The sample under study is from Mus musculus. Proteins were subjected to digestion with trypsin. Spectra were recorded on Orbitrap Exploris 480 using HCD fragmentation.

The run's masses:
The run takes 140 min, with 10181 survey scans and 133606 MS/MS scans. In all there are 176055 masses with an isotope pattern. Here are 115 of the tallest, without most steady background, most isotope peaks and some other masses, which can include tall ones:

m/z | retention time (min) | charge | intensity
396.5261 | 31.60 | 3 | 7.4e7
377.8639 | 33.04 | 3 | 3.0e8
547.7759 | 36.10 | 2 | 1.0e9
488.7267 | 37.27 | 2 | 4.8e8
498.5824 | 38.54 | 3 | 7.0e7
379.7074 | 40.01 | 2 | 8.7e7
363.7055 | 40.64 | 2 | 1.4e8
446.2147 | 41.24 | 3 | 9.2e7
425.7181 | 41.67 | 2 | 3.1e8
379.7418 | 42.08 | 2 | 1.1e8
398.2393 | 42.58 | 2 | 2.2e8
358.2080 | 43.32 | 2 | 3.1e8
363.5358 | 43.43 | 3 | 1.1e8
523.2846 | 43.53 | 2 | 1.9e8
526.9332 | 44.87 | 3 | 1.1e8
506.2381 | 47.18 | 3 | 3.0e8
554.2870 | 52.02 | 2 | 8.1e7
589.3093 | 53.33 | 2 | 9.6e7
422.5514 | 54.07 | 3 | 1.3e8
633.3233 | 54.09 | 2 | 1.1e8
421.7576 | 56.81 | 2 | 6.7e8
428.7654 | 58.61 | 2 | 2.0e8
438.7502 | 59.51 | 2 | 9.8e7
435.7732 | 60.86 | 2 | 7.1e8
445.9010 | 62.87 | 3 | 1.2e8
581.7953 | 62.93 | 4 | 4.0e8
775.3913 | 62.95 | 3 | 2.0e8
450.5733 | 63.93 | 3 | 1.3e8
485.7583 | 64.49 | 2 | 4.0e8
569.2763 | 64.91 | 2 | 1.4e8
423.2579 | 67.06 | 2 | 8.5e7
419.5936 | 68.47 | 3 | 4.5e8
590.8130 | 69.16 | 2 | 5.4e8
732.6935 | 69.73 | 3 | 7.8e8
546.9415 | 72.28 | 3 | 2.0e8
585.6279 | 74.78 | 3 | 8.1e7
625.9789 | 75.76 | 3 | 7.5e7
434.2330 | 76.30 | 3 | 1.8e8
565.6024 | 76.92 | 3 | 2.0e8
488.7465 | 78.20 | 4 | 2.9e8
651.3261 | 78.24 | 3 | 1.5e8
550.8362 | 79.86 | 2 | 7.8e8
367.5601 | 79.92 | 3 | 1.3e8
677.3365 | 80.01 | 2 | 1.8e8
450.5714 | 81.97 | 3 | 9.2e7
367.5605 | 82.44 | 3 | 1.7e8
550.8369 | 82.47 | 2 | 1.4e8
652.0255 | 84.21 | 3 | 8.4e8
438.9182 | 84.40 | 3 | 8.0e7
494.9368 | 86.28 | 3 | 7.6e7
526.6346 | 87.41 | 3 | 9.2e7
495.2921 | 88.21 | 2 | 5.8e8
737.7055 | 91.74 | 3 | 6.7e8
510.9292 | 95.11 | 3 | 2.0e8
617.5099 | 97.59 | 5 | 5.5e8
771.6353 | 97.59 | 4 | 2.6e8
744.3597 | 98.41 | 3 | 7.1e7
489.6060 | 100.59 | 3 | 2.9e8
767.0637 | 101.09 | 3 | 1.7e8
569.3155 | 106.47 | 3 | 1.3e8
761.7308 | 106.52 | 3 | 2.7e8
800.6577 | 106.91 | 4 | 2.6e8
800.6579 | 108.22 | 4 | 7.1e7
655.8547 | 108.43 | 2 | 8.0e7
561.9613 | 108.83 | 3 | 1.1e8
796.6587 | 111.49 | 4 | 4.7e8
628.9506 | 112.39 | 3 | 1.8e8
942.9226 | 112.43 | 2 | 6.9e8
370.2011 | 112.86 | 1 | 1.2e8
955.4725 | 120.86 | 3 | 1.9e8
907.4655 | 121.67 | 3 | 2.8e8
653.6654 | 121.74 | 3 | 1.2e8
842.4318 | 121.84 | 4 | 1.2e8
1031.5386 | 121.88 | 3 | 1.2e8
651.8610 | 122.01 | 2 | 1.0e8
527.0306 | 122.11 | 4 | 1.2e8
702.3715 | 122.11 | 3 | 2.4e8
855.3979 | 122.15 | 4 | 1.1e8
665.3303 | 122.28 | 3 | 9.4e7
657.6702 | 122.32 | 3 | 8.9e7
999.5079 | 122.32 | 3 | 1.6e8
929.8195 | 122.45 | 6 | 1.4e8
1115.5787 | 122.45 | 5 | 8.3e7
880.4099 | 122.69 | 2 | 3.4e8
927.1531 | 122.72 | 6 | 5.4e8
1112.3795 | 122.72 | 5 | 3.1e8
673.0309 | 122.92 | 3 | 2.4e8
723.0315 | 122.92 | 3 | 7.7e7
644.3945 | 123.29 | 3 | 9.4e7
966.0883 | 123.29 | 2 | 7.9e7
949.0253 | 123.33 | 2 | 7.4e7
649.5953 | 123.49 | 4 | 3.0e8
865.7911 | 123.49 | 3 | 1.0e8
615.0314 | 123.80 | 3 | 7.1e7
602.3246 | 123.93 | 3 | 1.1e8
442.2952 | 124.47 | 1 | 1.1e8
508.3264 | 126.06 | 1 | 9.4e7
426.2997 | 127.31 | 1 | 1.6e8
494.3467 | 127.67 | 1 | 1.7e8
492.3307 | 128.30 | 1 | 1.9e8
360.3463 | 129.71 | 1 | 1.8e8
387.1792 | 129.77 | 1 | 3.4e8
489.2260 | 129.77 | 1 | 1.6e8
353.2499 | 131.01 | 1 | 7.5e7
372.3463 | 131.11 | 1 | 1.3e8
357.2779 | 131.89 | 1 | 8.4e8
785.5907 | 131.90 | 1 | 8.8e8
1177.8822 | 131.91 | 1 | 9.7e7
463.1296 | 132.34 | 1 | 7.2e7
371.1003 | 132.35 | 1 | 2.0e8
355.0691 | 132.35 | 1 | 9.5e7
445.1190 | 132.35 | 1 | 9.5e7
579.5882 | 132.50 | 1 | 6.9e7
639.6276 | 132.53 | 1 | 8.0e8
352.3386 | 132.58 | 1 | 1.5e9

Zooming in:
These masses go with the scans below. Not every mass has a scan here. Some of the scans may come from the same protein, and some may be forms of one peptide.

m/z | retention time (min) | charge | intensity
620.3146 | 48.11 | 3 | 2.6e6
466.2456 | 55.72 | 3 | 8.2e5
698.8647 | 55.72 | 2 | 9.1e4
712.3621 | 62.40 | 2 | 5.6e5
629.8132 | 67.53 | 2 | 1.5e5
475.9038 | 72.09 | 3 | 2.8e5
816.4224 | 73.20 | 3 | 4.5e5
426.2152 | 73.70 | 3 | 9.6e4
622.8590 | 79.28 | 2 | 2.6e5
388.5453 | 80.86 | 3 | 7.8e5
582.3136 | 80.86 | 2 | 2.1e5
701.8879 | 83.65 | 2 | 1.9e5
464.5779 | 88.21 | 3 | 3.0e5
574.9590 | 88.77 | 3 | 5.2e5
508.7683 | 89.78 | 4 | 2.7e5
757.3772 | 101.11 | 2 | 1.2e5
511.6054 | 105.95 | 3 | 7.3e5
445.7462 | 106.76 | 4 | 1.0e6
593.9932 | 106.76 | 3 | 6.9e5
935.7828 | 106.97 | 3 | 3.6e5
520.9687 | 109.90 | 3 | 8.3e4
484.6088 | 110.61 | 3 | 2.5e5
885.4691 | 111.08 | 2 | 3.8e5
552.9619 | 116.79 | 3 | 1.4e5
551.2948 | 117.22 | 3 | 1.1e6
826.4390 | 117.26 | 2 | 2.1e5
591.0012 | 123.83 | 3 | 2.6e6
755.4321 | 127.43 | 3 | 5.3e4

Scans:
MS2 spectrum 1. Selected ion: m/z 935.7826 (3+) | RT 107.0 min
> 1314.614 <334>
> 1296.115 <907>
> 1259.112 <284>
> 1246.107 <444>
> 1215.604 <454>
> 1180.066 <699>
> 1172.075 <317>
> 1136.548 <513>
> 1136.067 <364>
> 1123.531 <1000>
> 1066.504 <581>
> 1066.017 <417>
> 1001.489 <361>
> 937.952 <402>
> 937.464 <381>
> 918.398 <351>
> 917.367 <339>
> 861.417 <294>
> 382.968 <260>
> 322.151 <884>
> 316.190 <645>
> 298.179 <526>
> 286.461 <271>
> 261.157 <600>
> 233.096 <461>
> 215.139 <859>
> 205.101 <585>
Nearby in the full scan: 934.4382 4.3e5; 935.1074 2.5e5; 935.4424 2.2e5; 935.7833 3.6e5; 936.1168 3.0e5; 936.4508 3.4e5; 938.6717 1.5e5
Sequences that fit: {"TITMLDEQGEQLNRIEEGMDQINK": "fairly high, 90%"}
Protein: Synaptosomal-associated protein 23 (Snap23, O09044)
Fragment matches: internal TM-CO at 205.101; b2 at 215.139; internal TM at 233.096; y2 at 261.157; b3-H2O at 298.179; b3 at 316.190; y16 2+ at 937.464; y17 2+ at 1001.489; y18 2+ at 1066.017; y19 2+ at 1123.531; y20 2+ at 1180.066; y22 2+ at 1296.115

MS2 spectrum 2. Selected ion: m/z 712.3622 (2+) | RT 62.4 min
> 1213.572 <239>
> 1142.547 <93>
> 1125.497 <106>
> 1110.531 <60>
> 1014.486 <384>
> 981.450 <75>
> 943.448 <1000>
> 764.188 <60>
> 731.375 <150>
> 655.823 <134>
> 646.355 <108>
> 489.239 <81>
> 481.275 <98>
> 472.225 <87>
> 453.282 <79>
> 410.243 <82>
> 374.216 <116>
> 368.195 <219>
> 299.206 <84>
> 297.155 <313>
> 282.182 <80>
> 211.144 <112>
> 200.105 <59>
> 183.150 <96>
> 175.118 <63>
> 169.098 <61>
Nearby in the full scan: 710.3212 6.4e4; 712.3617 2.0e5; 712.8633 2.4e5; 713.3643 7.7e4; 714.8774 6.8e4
Sequences that fit: {"LPAQAPDLEDAQR": "high, 99%"}
Protein: FYVE, RhoGEF and PH domain-containing protein 2 (Fgd2, Q8BY35)
Fragment matches: internal PA at 169.098; y1 at 175.118; a2 at 183.150; b2 at 211.144; b3 at 282.182; internal PAQ at 297.155; internal PAQA at 368.195; y3 at 374.216; b4 at 410.243; a5 at 453.282; y8 2+ at 472.225; b5 at 481.275; y4 at 489.239; y12 2+ at 655.823; y6 at 731.375; y8 at 943.448; y9 at 1014.486; y10-NH3 at 1125.497; y10 at 1142.547; y11 at 1213.572

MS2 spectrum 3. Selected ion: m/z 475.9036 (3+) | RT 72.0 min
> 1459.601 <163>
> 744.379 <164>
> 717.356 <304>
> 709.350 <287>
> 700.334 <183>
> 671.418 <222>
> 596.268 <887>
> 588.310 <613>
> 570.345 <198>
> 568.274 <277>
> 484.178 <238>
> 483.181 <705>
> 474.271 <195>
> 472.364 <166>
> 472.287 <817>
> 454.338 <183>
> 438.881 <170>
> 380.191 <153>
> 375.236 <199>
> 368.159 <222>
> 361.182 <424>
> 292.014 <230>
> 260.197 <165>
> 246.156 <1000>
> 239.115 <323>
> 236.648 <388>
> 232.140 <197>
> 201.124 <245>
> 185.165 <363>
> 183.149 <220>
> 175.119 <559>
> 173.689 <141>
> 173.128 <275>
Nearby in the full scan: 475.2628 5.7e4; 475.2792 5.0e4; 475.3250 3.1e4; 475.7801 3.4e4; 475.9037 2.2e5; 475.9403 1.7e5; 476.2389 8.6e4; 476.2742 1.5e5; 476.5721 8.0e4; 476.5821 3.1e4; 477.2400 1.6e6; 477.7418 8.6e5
Sequences that fit: {"THEDILENLDAR": "high, 99%"}
Protein: 3-mercaptopyruvate sulfurtransferase (Mpst, Q99J99)
Fragment matches: y1 at 175.119; b2 at 239.115; y2 at 246.156; y3 at 361.182; b3 at 368.159; y4 at 474.271; b4 at 483.181; a5 at 568.274; y5 at 588.310; b5 at 596.268; y6-NH3 at 700.334; b6 at 709.350; y6 at 717.356

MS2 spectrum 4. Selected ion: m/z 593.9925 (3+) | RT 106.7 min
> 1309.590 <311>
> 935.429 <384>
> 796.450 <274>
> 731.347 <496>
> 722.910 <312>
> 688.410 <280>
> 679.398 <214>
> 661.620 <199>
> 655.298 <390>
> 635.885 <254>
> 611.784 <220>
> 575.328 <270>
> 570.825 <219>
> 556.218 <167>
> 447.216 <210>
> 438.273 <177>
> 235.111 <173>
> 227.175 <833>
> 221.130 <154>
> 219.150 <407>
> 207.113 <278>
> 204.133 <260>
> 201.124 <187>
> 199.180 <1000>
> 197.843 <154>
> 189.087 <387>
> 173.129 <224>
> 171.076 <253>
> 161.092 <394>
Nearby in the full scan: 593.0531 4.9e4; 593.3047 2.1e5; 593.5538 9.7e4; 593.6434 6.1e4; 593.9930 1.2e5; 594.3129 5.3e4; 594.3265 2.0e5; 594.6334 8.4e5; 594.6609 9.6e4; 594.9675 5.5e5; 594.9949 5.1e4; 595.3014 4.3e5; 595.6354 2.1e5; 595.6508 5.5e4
Sequences that fit: {"STFSSLQELVLHYKK": "high, 99%"}
Protein: Tyrosine-protein kinase HCK (Hck, P08103)
Fragment matches: a2 at 161.092; b2-H2O at 171.076; b2 at 189.087; y3 at 438.273; y9-NH3 2+ at 570.825; y4 at 575.328; y10 2+ at 635.885; y11 2+ at 679.398; y5 at 688.410; y12 2+ at 722.910; y13 2+ at 796.450

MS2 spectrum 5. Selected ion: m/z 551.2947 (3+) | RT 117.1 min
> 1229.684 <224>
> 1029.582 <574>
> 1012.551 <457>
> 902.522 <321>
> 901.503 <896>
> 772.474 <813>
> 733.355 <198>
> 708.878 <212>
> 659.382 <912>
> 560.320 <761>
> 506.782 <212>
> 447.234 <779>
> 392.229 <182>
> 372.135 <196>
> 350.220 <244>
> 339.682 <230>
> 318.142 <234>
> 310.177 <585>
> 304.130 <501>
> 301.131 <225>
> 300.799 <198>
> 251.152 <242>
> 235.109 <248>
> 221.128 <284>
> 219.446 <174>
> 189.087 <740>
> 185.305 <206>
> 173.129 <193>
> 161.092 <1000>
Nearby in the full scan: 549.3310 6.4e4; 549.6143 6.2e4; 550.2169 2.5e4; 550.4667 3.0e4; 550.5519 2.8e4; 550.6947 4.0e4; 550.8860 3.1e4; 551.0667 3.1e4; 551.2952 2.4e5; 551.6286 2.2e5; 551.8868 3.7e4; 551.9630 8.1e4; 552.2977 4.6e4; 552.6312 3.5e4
Against scan 4, the neutral mass is about 128.09 Da lighter. Recurring here: that scan's b2. Shifted by that mass: that scan's y3 to 310.177 (y2 here), y4 to 447.234 (y3 here), y5 to 560.320 (y4 here).
Sequences that fit: {"STFSSLQELVLHYK": "high, 99%"}
Protein: Tyrosine-protein kinase HCK (Hck, P08103)
Fragment matches: a2 at 161.092; b2 at 189.087; internal FS at 235.109; internal LH at 251.152; internal HY at 301.131; y2 at 310.177; b3-H2O at 318.142; internal VLH at 350.220; y3 at 447.234; y8-NH3 2+ at 506.782; y4 at 560.320; y5 at 659.382; b7-H2O at 733.355; y6 at 772.474; y7 at 901.503; y8-NH3 at 1012.551; y8 at 1029.582; y10 at 1229.684

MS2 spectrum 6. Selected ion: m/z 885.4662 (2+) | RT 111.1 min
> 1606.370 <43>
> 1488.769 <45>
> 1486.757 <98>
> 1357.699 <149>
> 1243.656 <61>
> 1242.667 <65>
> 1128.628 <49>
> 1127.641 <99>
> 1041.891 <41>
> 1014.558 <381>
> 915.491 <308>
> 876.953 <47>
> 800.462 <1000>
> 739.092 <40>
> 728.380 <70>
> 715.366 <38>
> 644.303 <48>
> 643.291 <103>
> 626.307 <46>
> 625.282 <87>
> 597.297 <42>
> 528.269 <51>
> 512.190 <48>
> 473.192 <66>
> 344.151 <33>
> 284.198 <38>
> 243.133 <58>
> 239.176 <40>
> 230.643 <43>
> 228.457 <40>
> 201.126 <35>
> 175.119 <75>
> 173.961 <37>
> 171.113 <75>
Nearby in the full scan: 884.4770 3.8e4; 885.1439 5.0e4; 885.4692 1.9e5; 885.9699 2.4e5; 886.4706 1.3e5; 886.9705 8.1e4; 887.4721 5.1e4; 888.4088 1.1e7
Sequences that fit: {"LGLEDDIVDPSNTLLR": "high, 99%"}
Protein: FYVE, RhoGEF and PH domain-containing protein 2 (Fgd2, Q8BY35)
Fragment matches: b2 at 171.113; y1 at 175.119; internal LE at 243.133; b3 at 284.198; internal LEDD at 473.192; b5 at 528.269; b6-H2O at 625.282; b6 at 643.291; y7 at 800.462; p-NH3 2+ at 876.953; y8 at 915.491; y9 at 1014.558; y10 at 1127.641; y11 at 1242.667; y12 at 1357.699

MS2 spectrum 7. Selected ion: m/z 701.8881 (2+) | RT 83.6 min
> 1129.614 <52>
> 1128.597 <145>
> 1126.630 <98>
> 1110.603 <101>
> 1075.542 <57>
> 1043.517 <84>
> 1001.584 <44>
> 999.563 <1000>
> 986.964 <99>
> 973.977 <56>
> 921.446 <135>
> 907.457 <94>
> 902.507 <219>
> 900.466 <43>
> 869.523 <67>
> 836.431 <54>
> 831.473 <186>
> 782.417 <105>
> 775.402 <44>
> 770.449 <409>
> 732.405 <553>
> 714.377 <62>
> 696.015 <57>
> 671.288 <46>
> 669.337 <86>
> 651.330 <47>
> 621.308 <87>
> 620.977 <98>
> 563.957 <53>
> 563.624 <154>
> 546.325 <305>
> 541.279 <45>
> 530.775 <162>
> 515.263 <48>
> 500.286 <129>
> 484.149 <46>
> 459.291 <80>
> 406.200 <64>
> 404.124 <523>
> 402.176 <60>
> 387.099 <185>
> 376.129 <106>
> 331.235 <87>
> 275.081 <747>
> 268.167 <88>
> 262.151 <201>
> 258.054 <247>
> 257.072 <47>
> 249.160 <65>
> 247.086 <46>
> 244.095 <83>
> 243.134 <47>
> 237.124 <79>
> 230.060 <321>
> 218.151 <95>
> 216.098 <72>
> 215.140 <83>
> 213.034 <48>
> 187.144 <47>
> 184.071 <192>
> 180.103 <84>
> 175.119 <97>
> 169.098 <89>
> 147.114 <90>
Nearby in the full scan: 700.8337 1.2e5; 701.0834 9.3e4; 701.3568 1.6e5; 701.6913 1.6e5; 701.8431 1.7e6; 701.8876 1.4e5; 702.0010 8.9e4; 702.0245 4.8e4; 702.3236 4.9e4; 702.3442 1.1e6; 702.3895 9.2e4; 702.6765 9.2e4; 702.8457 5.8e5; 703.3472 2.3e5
Sequences that fit: {"YLEQVPLGTINR": "fairly high, 90%"}
Protein: TRAF-interacting protein with FHA domain-containing protein B (Tifab, Q8JZM6)
Fragment matches: y1 at 175.119; a2 at 249.160; b3 at 406.200; y7 at 770.449; y8 at 869.523; b8 at 900.466; y10 at 1126.630

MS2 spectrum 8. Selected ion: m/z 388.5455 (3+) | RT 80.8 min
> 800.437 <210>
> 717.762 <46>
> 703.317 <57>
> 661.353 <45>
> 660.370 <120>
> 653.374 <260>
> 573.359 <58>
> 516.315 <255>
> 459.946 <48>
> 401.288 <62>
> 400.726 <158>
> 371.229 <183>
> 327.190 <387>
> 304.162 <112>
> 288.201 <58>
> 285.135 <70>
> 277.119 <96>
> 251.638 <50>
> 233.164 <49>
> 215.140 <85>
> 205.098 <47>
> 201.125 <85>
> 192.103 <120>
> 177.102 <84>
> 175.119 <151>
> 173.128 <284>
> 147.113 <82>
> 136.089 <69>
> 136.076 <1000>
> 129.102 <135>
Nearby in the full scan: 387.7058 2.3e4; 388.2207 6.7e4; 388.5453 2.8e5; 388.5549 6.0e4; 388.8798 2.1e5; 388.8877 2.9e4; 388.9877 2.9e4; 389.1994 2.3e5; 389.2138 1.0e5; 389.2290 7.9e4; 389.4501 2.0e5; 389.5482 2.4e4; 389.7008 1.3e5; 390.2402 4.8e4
Sequences that fit: {"YTVFHDLIR": "high, 99%"}
Protein: Cyclin-G-associated kinase (Gak, Q99KY4)
Fragment matches: imm Y at 136.076; internal TV-CO at 173.128; y1 at 175.119; internal TV at 201.125; internal FH at 285.135; y2 at 288.201; y5 2+ at 327.190; y6 2+ at 400.726; y3 at 401.288; y4 at 516.315; y5 at 653.374; y6 at 800.437

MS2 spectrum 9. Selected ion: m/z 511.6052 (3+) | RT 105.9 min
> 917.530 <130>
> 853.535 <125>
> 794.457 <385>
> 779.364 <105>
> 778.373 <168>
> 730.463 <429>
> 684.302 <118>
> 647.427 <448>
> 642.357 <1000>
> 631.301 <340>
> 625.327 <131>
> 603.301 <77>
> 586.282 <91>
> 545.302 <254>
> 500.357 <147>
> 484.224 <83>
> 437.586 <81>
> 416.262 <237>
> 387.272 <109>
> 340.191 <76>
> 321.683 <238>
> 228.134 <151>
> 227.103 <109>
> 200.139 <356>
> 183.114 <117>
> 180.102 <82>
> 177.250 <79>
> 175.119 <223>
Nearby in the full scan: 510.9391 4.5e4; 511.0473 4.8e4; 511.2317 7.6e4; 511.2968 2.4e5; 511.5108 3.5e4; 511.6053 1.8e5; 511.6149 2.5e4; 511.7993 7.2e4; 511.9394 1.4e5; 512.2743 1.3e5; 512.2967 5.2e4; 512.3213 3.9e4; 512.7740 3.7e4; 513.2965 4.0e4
Sequences that fit: {"FHAQFFLPELQR": "high, 99%"}
Protein: FYVE, RhoGEF and PH domain-containing protein 2 (Fgd2, Q8BY35)
Fragment matches: y1 at 175.119; internal PE at 227.103; y5 2+ at 321.683; y3 at 416.262; b4 at 484.224; y4 at 545.302; a5 at 603.301; y5-NH3 at 625.327; b5 at 631.301; y5 at 642.357; b6 at 778.373

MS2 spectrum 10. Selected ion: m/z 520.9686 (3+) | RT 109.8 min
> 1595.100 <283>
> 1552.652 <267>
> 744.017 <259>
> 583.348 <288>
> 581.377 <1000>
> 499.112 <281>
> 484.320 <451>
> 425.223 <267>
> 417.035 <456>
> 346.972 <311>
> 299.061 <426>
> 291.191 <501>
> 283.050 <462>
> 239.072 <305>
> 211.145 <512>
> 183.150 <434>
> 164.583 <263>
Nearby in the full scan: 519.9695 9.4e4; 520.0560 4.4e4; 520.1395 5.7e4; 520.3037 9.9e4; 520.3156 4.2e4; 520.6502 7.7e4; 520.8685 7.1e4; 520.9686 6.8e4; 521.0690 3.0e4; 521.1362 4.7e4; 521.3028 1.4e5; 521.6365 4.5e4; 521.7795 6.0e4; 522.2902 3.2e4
Sequences that fit: {"IPHDFGLSIPPVIR": "low, 60%"}
Protein: Poly [ADP-ribose] polymerase 2 (Parp2, O88554), if the peptide is right
Fragment matches: a2 at 183.150; b2 at 211.145; y5 2+ at 291.191; b8-H2O 2+ at 425.223; y4 at 484.320; y5 at 581.377

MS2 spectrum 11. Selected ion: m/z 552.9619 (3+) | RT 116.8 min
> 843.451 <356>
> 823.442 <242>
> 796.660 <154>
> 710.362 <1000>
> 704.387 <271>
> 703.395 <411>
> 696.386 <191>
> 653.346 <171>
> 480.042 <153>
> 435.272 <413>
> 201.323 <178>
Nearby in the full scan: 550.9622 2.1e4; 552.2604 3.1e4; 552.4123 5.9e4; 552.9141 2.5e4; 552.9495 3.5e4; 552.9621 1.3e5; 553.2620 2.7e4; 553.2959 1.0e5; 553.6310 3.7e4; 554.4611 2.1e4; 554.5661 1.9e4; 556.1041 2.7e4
Sequences that fit: {"HLLAPGNMLGSFMIR": "fairly high, 90%"}
Protein: Tyrosine-protein kinase HCK (Hck, P08103)
Fragment matches: b4 at 435.272; y5 at 653.346; b7 at 703.395; y6 at 710.362; y7 at 823.442

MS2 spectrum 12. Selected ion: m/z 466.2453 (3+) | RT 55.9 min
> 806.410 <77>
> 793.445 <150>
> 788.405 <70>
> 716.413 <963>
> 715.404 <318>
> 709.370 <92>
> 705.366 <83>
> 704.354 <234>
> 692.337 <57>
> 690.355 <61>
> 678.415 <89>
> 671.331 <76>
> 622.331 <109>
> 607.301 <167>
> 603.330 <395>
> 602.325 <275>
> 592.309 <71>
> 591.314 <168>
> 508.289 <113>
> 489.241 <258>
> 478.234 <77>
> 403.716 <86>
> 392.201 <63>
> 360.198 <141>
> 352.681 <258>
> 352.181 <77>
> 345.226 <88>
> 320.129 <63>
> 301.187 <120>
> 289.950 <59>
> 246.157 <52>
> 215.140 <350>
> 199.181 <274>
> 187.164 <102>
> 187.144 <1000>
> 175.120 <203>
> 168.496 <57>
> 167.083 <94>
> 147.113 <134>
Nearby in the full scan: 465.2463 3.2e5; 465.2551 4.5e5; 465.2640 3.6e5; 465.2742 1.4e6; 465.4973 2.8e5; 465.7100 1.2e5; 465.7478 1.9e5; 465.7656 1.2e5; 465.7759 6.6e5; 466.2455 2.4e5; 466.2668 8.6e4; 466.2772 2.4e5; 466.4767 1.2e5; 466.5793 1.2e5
Sequences that fit: {"KEGYIPSNYVAR": "high, 99%"}
Protein: Tyrosine-protein kinase HCK (Hck, P08103)
Fragment matches: y1 at 175.120; y2 at 246.157; y3 at 345.226; y7 2+ at 403.716; b4 at 478.234; y4 at 508.289; b5 at 591.314; y5 at 622.331; b6-NH3 at 671.331; y6-NH3 at 692.337; y6 at 709.370; y7-H2O at 788.405; y7 at 806.410

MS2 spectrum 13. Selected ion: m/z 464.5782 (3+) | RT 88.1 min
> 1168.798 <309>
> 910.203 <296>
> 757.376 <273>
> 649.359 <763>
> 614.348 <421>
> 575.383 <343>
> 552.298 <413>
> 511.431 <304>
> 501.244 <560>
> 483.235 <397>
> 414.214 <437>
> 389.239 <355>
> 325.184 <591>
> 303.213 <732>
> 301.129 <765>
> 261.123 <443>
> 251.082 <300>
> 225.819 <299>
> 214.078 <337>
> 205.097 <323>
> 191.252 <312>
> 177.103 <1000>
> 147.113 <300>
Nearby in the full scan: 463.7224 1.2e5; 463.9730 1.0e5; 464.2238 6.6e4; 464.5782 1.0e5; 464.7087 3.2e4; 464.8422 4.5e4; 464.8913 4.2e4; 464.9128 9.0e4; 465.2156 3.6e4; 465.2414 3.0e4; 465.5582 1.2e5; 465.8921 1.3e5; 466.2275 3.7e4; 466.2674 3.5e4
Sequences that fit: {"YHLSLEPYLEK": "high, 99%"}
Protein: TRAF-interacting protein with FHA domain-containing protein B (Tifab, Q8JZM6)
Fragment matches: y1 at 147.113; internal PY at 261.123; b2 at 301.129; y5 2+ at 325.184; y3 at 389.239; b3 at 414.214; b4-H2O at 483.235; b4 at 501.244; y4 at 552.298; y5 at 649.359

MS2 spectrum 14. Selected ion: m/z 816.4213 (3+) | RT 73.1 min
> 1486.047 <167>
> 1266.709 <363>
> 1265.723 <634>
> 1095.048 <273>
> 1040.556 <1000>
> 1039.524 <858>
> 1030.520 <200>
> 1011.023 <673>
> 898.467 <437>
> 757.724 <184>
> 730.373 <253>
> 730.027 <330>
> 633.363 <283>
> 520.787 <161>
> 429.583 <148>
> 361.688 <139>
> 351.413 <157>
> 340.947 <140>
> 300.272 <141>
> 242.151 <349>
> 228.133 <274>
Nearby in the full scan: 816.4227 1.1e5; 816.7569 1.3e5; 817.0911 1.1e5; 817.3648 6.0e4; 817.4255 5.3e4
Sequences that fit: {"AAVQGPQGDTQEPKPQVEELGLR": "fairly high, 90%"}
Protein: FYVE, RhoGEF and PH domain-containing protein 2 (Fgd2, Q8BY35)
Fragment matches: internal VQ at 228.133; b3 at 242.151; y9 2+ at 520.787; y11 2+ at 633.363; y16 2+ at 898.467; y18 2+ at 1011.023; y19-H2O 2+ at 1030.520; y19 2+ at 1039.524; y9 at 1040.556; y20-NH3 2+ at 1095.048; y11 at 1265.723

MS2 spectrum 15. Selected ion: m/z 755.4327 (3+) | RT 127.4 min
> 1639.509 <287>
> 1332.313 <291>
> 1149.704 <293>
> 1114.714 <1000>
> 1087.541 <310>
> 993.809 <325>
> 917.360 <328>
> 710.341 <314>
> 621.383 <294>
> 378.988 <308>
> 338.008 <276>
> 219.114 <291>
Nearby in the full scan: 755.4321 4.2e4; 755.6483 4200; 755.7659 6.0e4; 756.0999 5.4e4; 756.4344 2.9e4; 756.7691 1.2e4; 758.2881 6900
Sequences that fit: {"AFFAEVVSEAVPLVLALVPHR": "low, 60%"}
Protein: Neurobeachin-like protein 2 (Nbeal2, Q6ZQA0), if the peptide is right
Fragment matches: b2 at 219.114; y5 at 621.383; y10 at 1114.714

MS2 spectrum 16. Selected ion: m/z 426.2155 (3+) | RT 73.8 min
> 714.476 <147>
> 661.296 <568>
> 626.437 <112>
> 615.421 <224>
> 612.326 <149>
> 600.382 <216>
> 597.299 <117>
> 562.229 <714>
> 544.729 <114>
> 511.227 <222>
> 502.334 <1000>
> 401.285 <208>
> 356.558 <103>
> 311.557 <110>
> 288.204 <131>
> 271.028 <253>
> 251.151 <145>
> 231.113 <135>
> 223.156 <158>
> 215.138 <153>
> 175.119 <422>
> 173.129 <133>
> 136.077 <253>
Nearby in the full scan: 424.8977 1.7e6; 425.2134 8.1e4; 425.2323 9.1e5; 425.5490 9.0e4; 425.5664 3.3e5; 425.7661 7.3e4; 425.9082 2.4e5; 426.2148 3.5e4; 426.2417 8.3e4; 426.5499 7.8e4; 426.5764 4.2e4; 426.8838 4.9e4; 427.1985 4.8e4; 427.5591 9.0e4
Sequences that fit: no reliable match
Some peaks fit a peptide that may have been co-isolated: M[Oxidation]REEVITLIR [z=3] - y1 at 175.119; y2 at 288.204; y3 at 401.285; y4 at 502.334; b4 at 562.229; y5 at 615.421; b5 at 661.296

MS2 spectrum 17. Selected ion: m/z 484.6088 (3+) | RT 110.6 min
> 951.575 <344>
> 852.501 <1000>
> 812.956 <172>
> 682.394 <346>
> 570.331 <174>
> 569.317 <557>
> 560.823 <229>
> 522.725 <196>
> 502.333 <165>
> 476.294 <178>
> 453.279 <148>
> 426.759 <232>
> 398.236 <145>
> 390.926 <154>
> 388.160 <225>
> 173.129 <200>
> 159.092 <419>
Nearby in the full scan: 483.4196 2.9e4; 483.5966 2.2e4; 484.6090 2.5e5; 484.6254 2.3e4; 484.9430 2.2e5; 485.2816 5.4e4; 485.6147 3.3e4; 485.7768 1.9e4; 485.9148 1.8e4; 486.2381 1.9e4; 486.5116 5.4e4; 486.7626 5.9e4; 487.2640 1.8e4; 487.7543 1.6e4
Sequences that fit: {"LSNWVGILSHGLR": "fairly high, 90%"}
Protein: Poly [ADP-ribose] polymerase 2 (Parp2, O88554)
Fragment matches: imm W at 159.092; a2 at 173.129; internal SNW at 388.160; y8 2+ at 426.759; y9 2+ at 476.294; y10-NH3 2+ at 560.823; y5 at 569.317; y6 at 682.394; y8 at 852.501; y9 at 951.575

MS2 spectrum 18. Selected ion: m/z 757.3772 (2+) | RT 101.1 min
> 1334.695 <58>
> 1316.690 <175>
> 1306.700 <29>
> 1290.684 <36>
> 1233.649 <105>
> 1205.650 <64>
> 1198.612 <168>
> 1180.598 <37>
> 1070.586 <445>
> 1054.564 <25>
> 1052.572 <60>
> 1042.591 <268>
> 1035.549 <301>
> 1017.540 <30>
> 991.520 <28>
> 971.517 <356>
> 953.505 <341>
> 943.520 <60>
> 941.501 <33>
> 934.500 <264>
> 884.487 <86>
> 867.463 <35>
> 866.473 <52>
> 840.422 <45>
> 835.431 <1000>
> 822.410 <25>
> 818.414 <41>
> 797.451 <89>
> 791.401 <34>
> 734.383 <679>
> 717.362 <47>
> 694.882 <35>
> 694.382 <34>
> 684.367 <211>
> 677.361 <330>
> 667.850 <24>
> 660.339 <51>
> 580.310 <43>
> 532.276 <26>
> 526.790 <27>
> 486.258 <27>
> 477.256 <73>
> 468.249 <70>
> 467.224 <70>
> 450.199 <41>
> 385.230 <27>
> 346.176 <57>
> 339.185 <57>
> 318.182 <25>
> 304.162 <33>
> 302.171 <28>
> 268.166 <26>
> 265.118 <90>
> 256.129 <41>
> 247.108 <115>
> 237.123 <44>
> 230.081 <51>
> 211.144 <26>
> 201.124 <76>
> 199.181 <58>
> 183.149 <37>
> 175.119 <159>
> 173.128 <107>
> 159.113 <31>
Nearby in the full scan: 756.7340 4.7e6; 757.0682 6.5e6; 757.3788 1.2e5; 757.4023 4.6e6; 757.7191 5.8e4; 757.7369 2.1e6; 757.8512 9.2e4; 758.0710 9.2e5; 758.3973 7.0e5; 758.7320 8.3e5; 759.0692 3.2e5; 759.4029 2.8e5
Sequences that fit: unknown

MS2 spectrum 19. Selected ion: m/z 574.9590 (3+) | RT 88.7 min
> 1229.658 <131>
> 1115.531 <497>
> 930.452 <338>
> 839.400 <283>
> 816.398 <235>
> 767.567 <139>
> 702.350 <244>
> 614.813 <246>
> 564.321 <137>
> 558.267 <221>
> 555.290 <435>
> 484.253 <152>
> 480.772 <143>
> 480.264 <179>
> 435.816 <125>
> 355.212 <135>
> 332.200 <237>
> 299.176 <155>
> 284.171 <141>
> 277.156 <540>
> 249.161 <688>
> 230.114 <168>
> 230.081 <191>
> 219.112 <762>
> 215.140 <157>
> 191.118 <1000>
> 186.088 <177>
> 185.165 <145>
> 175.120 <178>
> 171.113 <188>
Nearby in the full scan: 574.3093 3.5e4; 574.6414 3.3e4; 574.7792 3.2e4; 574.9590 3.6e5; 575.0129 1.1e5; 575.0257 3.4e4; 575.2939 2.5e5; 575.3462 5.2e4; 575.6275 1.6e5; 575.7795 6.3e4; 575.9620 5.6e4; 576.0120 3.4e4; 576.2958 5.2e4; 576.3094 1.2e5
Sequences that fit: {"AFLYLGQNNFAEAHK": "high, 99%"}
Protein: Trafficking protein particle complex subunit 12 (Trappc12, Q8K2L8)
Fragment matches: internal LG at 171.113; internal GQ at 186.088; a2 at 191.118; b2 at 219.112; internal LY-CO at 249.161; internal LY at 277.156; y2 at 284.171; b3 at 332.200; y3 at 355.212; y4 at 484.253; y5 at 555.290; y10 2+ at 558.267; y11 2+ at 614.813; y6 at 702.350; y7 at 816.398; y8 at 930.452; y10 at 1115.531

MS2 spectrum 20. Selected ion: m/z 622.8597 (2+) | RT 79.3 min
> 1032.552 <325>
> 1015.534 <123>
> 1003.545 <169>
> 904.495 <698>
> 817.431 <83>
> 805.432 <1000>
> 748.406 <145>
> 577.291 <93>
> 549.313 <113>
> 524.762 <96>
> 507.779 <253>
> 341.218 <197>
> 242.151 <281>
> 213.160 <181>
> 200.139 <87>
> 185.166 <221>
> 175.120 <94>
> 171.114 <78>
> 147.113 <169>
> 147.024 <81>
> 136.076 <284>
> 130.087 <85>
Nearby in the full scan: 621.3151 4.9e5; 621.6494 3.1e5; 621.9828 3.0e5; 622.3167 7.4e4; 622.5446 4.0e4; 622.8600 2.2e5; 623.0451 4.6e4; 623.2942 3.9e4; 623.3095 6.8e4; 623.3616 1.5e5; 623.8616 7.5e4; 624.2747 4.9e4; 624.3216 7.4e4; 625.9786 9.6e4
Sequences that fit: {"VLQVGAQFQVR": "high, 99%"}
Protein: FYVE, RhoGEF and PH domain-containing protein 2 (Fgd2, Q8BY35)
Fragment matches: y1 at 175.120; a2 at 185.166; b2 at 213.160; internal LQ at 242.151; b3 at 341.218; y4 at 549.313; y6 at 748.406; y7 at 805.432; y8 at 904.495; y9-NH3 at 1015.534; y9 at 1032.552

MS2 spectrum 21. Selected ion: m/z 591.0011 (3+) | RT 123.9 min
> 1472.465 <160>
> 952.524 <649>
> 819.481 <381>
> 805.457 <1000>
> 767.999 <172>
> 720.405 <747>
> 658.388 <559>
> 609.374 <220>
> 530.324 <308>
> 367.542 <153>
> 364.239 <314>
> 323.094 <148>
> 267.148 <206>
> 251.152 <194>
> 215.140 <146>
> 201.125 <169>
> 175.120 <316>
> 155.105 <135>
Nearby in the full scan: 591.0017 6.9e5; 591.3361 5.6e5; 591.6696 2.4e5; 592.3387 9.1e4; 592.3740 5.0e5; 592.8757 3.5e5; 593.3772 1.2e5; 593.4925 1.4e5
Sequences that fit: {"LHLLDQVFFQELLR": "high, 99%"}
Protein: FYVE, RhoGEF and PH domain-containing protein 2 (Fgd2, Q8BY35)
Fragment matches: y1 at 175.120; b2 at 251.152; b3 at 364.239; y4 at 530.324; y5 at 658.388; b6 at 720.405; y6 at 805.457; b7 at 819.481; y7 at 952.524

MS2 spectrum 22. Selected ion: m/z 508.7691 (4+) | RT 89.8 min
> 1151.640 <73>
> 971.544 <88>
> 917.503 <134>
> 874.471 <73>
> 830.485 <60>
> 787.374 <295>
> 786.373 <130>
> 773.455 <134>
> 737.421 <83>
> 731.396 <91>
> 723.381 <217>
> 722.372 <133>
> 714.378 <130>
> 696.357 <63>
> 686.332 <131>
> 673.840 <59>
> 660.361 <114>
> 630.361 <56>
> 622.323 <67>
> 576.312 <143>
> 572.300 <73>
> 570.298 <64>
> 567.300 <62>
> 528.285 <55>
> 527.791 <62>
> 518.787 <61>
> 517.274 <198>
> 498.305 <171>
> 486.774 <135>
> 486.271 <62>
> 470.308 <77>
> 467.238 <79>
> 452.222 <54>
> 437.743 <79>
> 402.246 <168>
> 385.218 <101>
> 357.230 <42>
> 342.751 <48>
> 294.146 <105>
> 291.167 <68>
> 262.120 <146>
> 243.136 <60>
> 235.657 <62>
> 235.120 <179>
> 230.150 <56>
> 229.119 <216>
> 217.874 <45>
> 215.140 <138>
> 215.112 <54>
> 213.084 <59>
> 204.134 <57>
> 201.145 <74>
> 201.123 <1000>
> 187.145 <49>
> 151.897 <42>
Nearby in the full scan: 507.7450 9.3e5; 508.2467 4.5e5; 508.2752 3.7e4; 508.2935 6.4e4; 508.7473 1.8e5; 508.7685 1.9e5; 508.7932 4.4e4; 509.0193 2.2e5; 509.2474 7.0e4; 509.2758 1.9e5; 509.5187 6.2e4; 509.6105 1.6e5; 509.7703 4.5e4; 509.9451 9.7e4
Sequences that fit: {"VRELTDAEFPHSFLVSGK": "fairly high, 90%"}
Protein: FYVE, RhoGEF and PH domain-containing protein 2 (Fgd2, Q8BY35)
Fragment matches: y2 at 204.134; y3 at 291.167; a3 at 357.230; b3 at 385.218; y8 2+ at 437.743; a4 at 470.308; y9 2+ at 486.271; b4 at 498.305; b6 at 714.378; y7 at 737.421; y8 at 874.471; y9 at 971.544

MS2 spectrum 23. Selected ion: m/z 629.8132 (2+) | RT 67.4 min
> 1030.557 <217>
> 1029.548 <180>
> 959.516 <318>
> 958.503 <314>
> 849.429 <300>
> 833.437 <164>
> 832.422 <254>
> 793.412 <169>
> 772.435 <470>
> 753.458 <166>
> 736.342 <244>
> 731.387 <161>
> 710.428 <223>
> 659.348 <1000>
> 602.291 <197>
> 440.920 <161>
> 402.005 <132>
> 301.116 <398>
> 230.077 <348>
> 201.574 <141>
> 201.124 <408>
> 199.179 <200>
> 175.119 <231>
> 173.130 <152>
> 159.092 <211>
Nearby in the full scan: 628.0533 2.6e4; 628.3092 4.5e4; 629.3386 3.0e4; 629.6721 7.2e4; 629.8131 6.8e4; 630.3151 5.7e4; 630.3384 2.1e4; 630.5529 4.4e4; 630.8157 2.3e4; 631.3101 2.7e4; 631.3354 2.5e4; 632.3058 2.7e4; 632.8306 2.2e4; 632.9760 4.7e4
Sequences that fit: {"NDAWLPSQATR": "high, 99%"}
Protein: Trafficking protein particle complex subunit 12 (Trappc12, Q8K2L8)
Fragment matches: imm W at 159.092; y1 at 175.119; b2 at 230.077; b3 at 301.116; y6 at 659.348; y7 at 772.435; y8 at 958.503; y9 at 1029.548; y9 iso1 at 1030.557

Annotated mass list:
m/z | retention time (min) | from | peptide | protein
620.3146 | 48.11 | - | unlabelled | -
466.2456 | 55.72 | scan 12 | KEGYIPSNYVAR | Hck
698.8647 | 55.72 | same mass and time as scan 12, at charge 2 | KEGYIPSNYVAR | Hck
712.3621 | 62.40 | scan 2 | LPAQAPDLEDAQR | Fgd2
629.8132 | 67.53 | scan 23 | NDAWLPSQATR | Trappc12
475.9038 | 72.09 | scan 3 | THEDILENLDAR | Mpst
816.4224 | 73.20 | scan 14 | AAVQGPQGDTQEPKPQVEELGLR | Fgd2
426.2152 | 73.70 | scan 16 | unlabelled | -
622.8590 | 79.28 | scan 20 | VLQVGAQFQVR | Fgd2
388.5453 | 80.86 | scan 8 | YTVFHDLIR | Gak
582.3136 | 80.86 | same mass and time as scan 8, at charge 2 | YTVFHDLIR | Gak
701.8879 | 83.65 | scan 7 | YLEQVPLGTINR | Tifab
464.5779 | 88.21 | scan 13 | YHLSLEPYLEK | Tifab
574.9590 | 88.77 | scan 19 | AFLYLGQNNFAEAHK | Trappc12
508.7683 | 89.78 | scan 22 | VRELTDAEFPHSFLVSGK | Fgd2
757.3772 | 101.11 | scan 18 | unlabelled | -
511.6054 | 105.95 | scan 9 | FHAQFFLPELQR | Fgd2
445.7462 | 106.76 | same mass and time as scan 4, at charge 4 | STFSSLQELVLHYKK | Hck
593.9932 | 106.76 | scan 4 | STFSSLQELVLHYKK | Hck
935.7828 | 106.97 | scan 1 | TITMLDEQGEQLNRIEEGMDQINK | Snap23
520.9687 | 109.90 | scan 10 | IPHDFGLSIPPVIR (uncertain) | Parp2, if the peptide is right
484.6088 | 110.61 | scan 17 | LSNWVGILSHGLR | Parp2
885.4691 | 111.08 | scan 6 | LGLEDDIVDPSNTLLR | Fgd2
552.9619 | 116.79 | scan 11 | HLLAPGNMLGSFMIR | Hck
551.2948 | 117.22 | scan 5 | STFSSLQELVLHYK | Hck
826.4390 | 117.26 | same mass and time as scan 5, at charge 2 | STFSSLQELVLHYK | Hck
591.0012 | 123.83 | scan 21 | LHLLDQVFFQELLR | Fgd2
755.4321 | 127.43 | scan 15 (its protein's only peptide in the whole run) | AFFAEVVSEAVPLVLALVPHR (uncertain) | Nbeal2, if the peptide is right (rests on one peptide)

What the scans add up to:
- Scans 2, 6, 9, 14, 20, 21 and 22: 7 peptides of FYVE, RhoGEF and PH domain-containing protein 2 (Fgd2, Q8BY35). These scans cover residues 121-134, 160-171, 263-275, 307-322, 355-365, 375-392 and 429-451 of its 655 residues.
- Scans 4, 5, 11 and 12: 4 peptides of Tyrosine-protein kinase HCK (Hck, P08103). These scans cover residues 122-133, 155-169 and 212-226 of its 524 residues.
- Scans 7 and 13: 2 peptides of TRAF-interacting protein with FHA domain-containing protein B (Tifab, Q8JZM6). These scans cover residues 56-66 and 93-104 of its 147 residues.
- Scans 19 and 23: 2 peptides of Trafficking protein particle complex subunit 12 (Trappc12, Q8K2L8). These scans cover residues 369-379 and 689-703 of its 797 residues.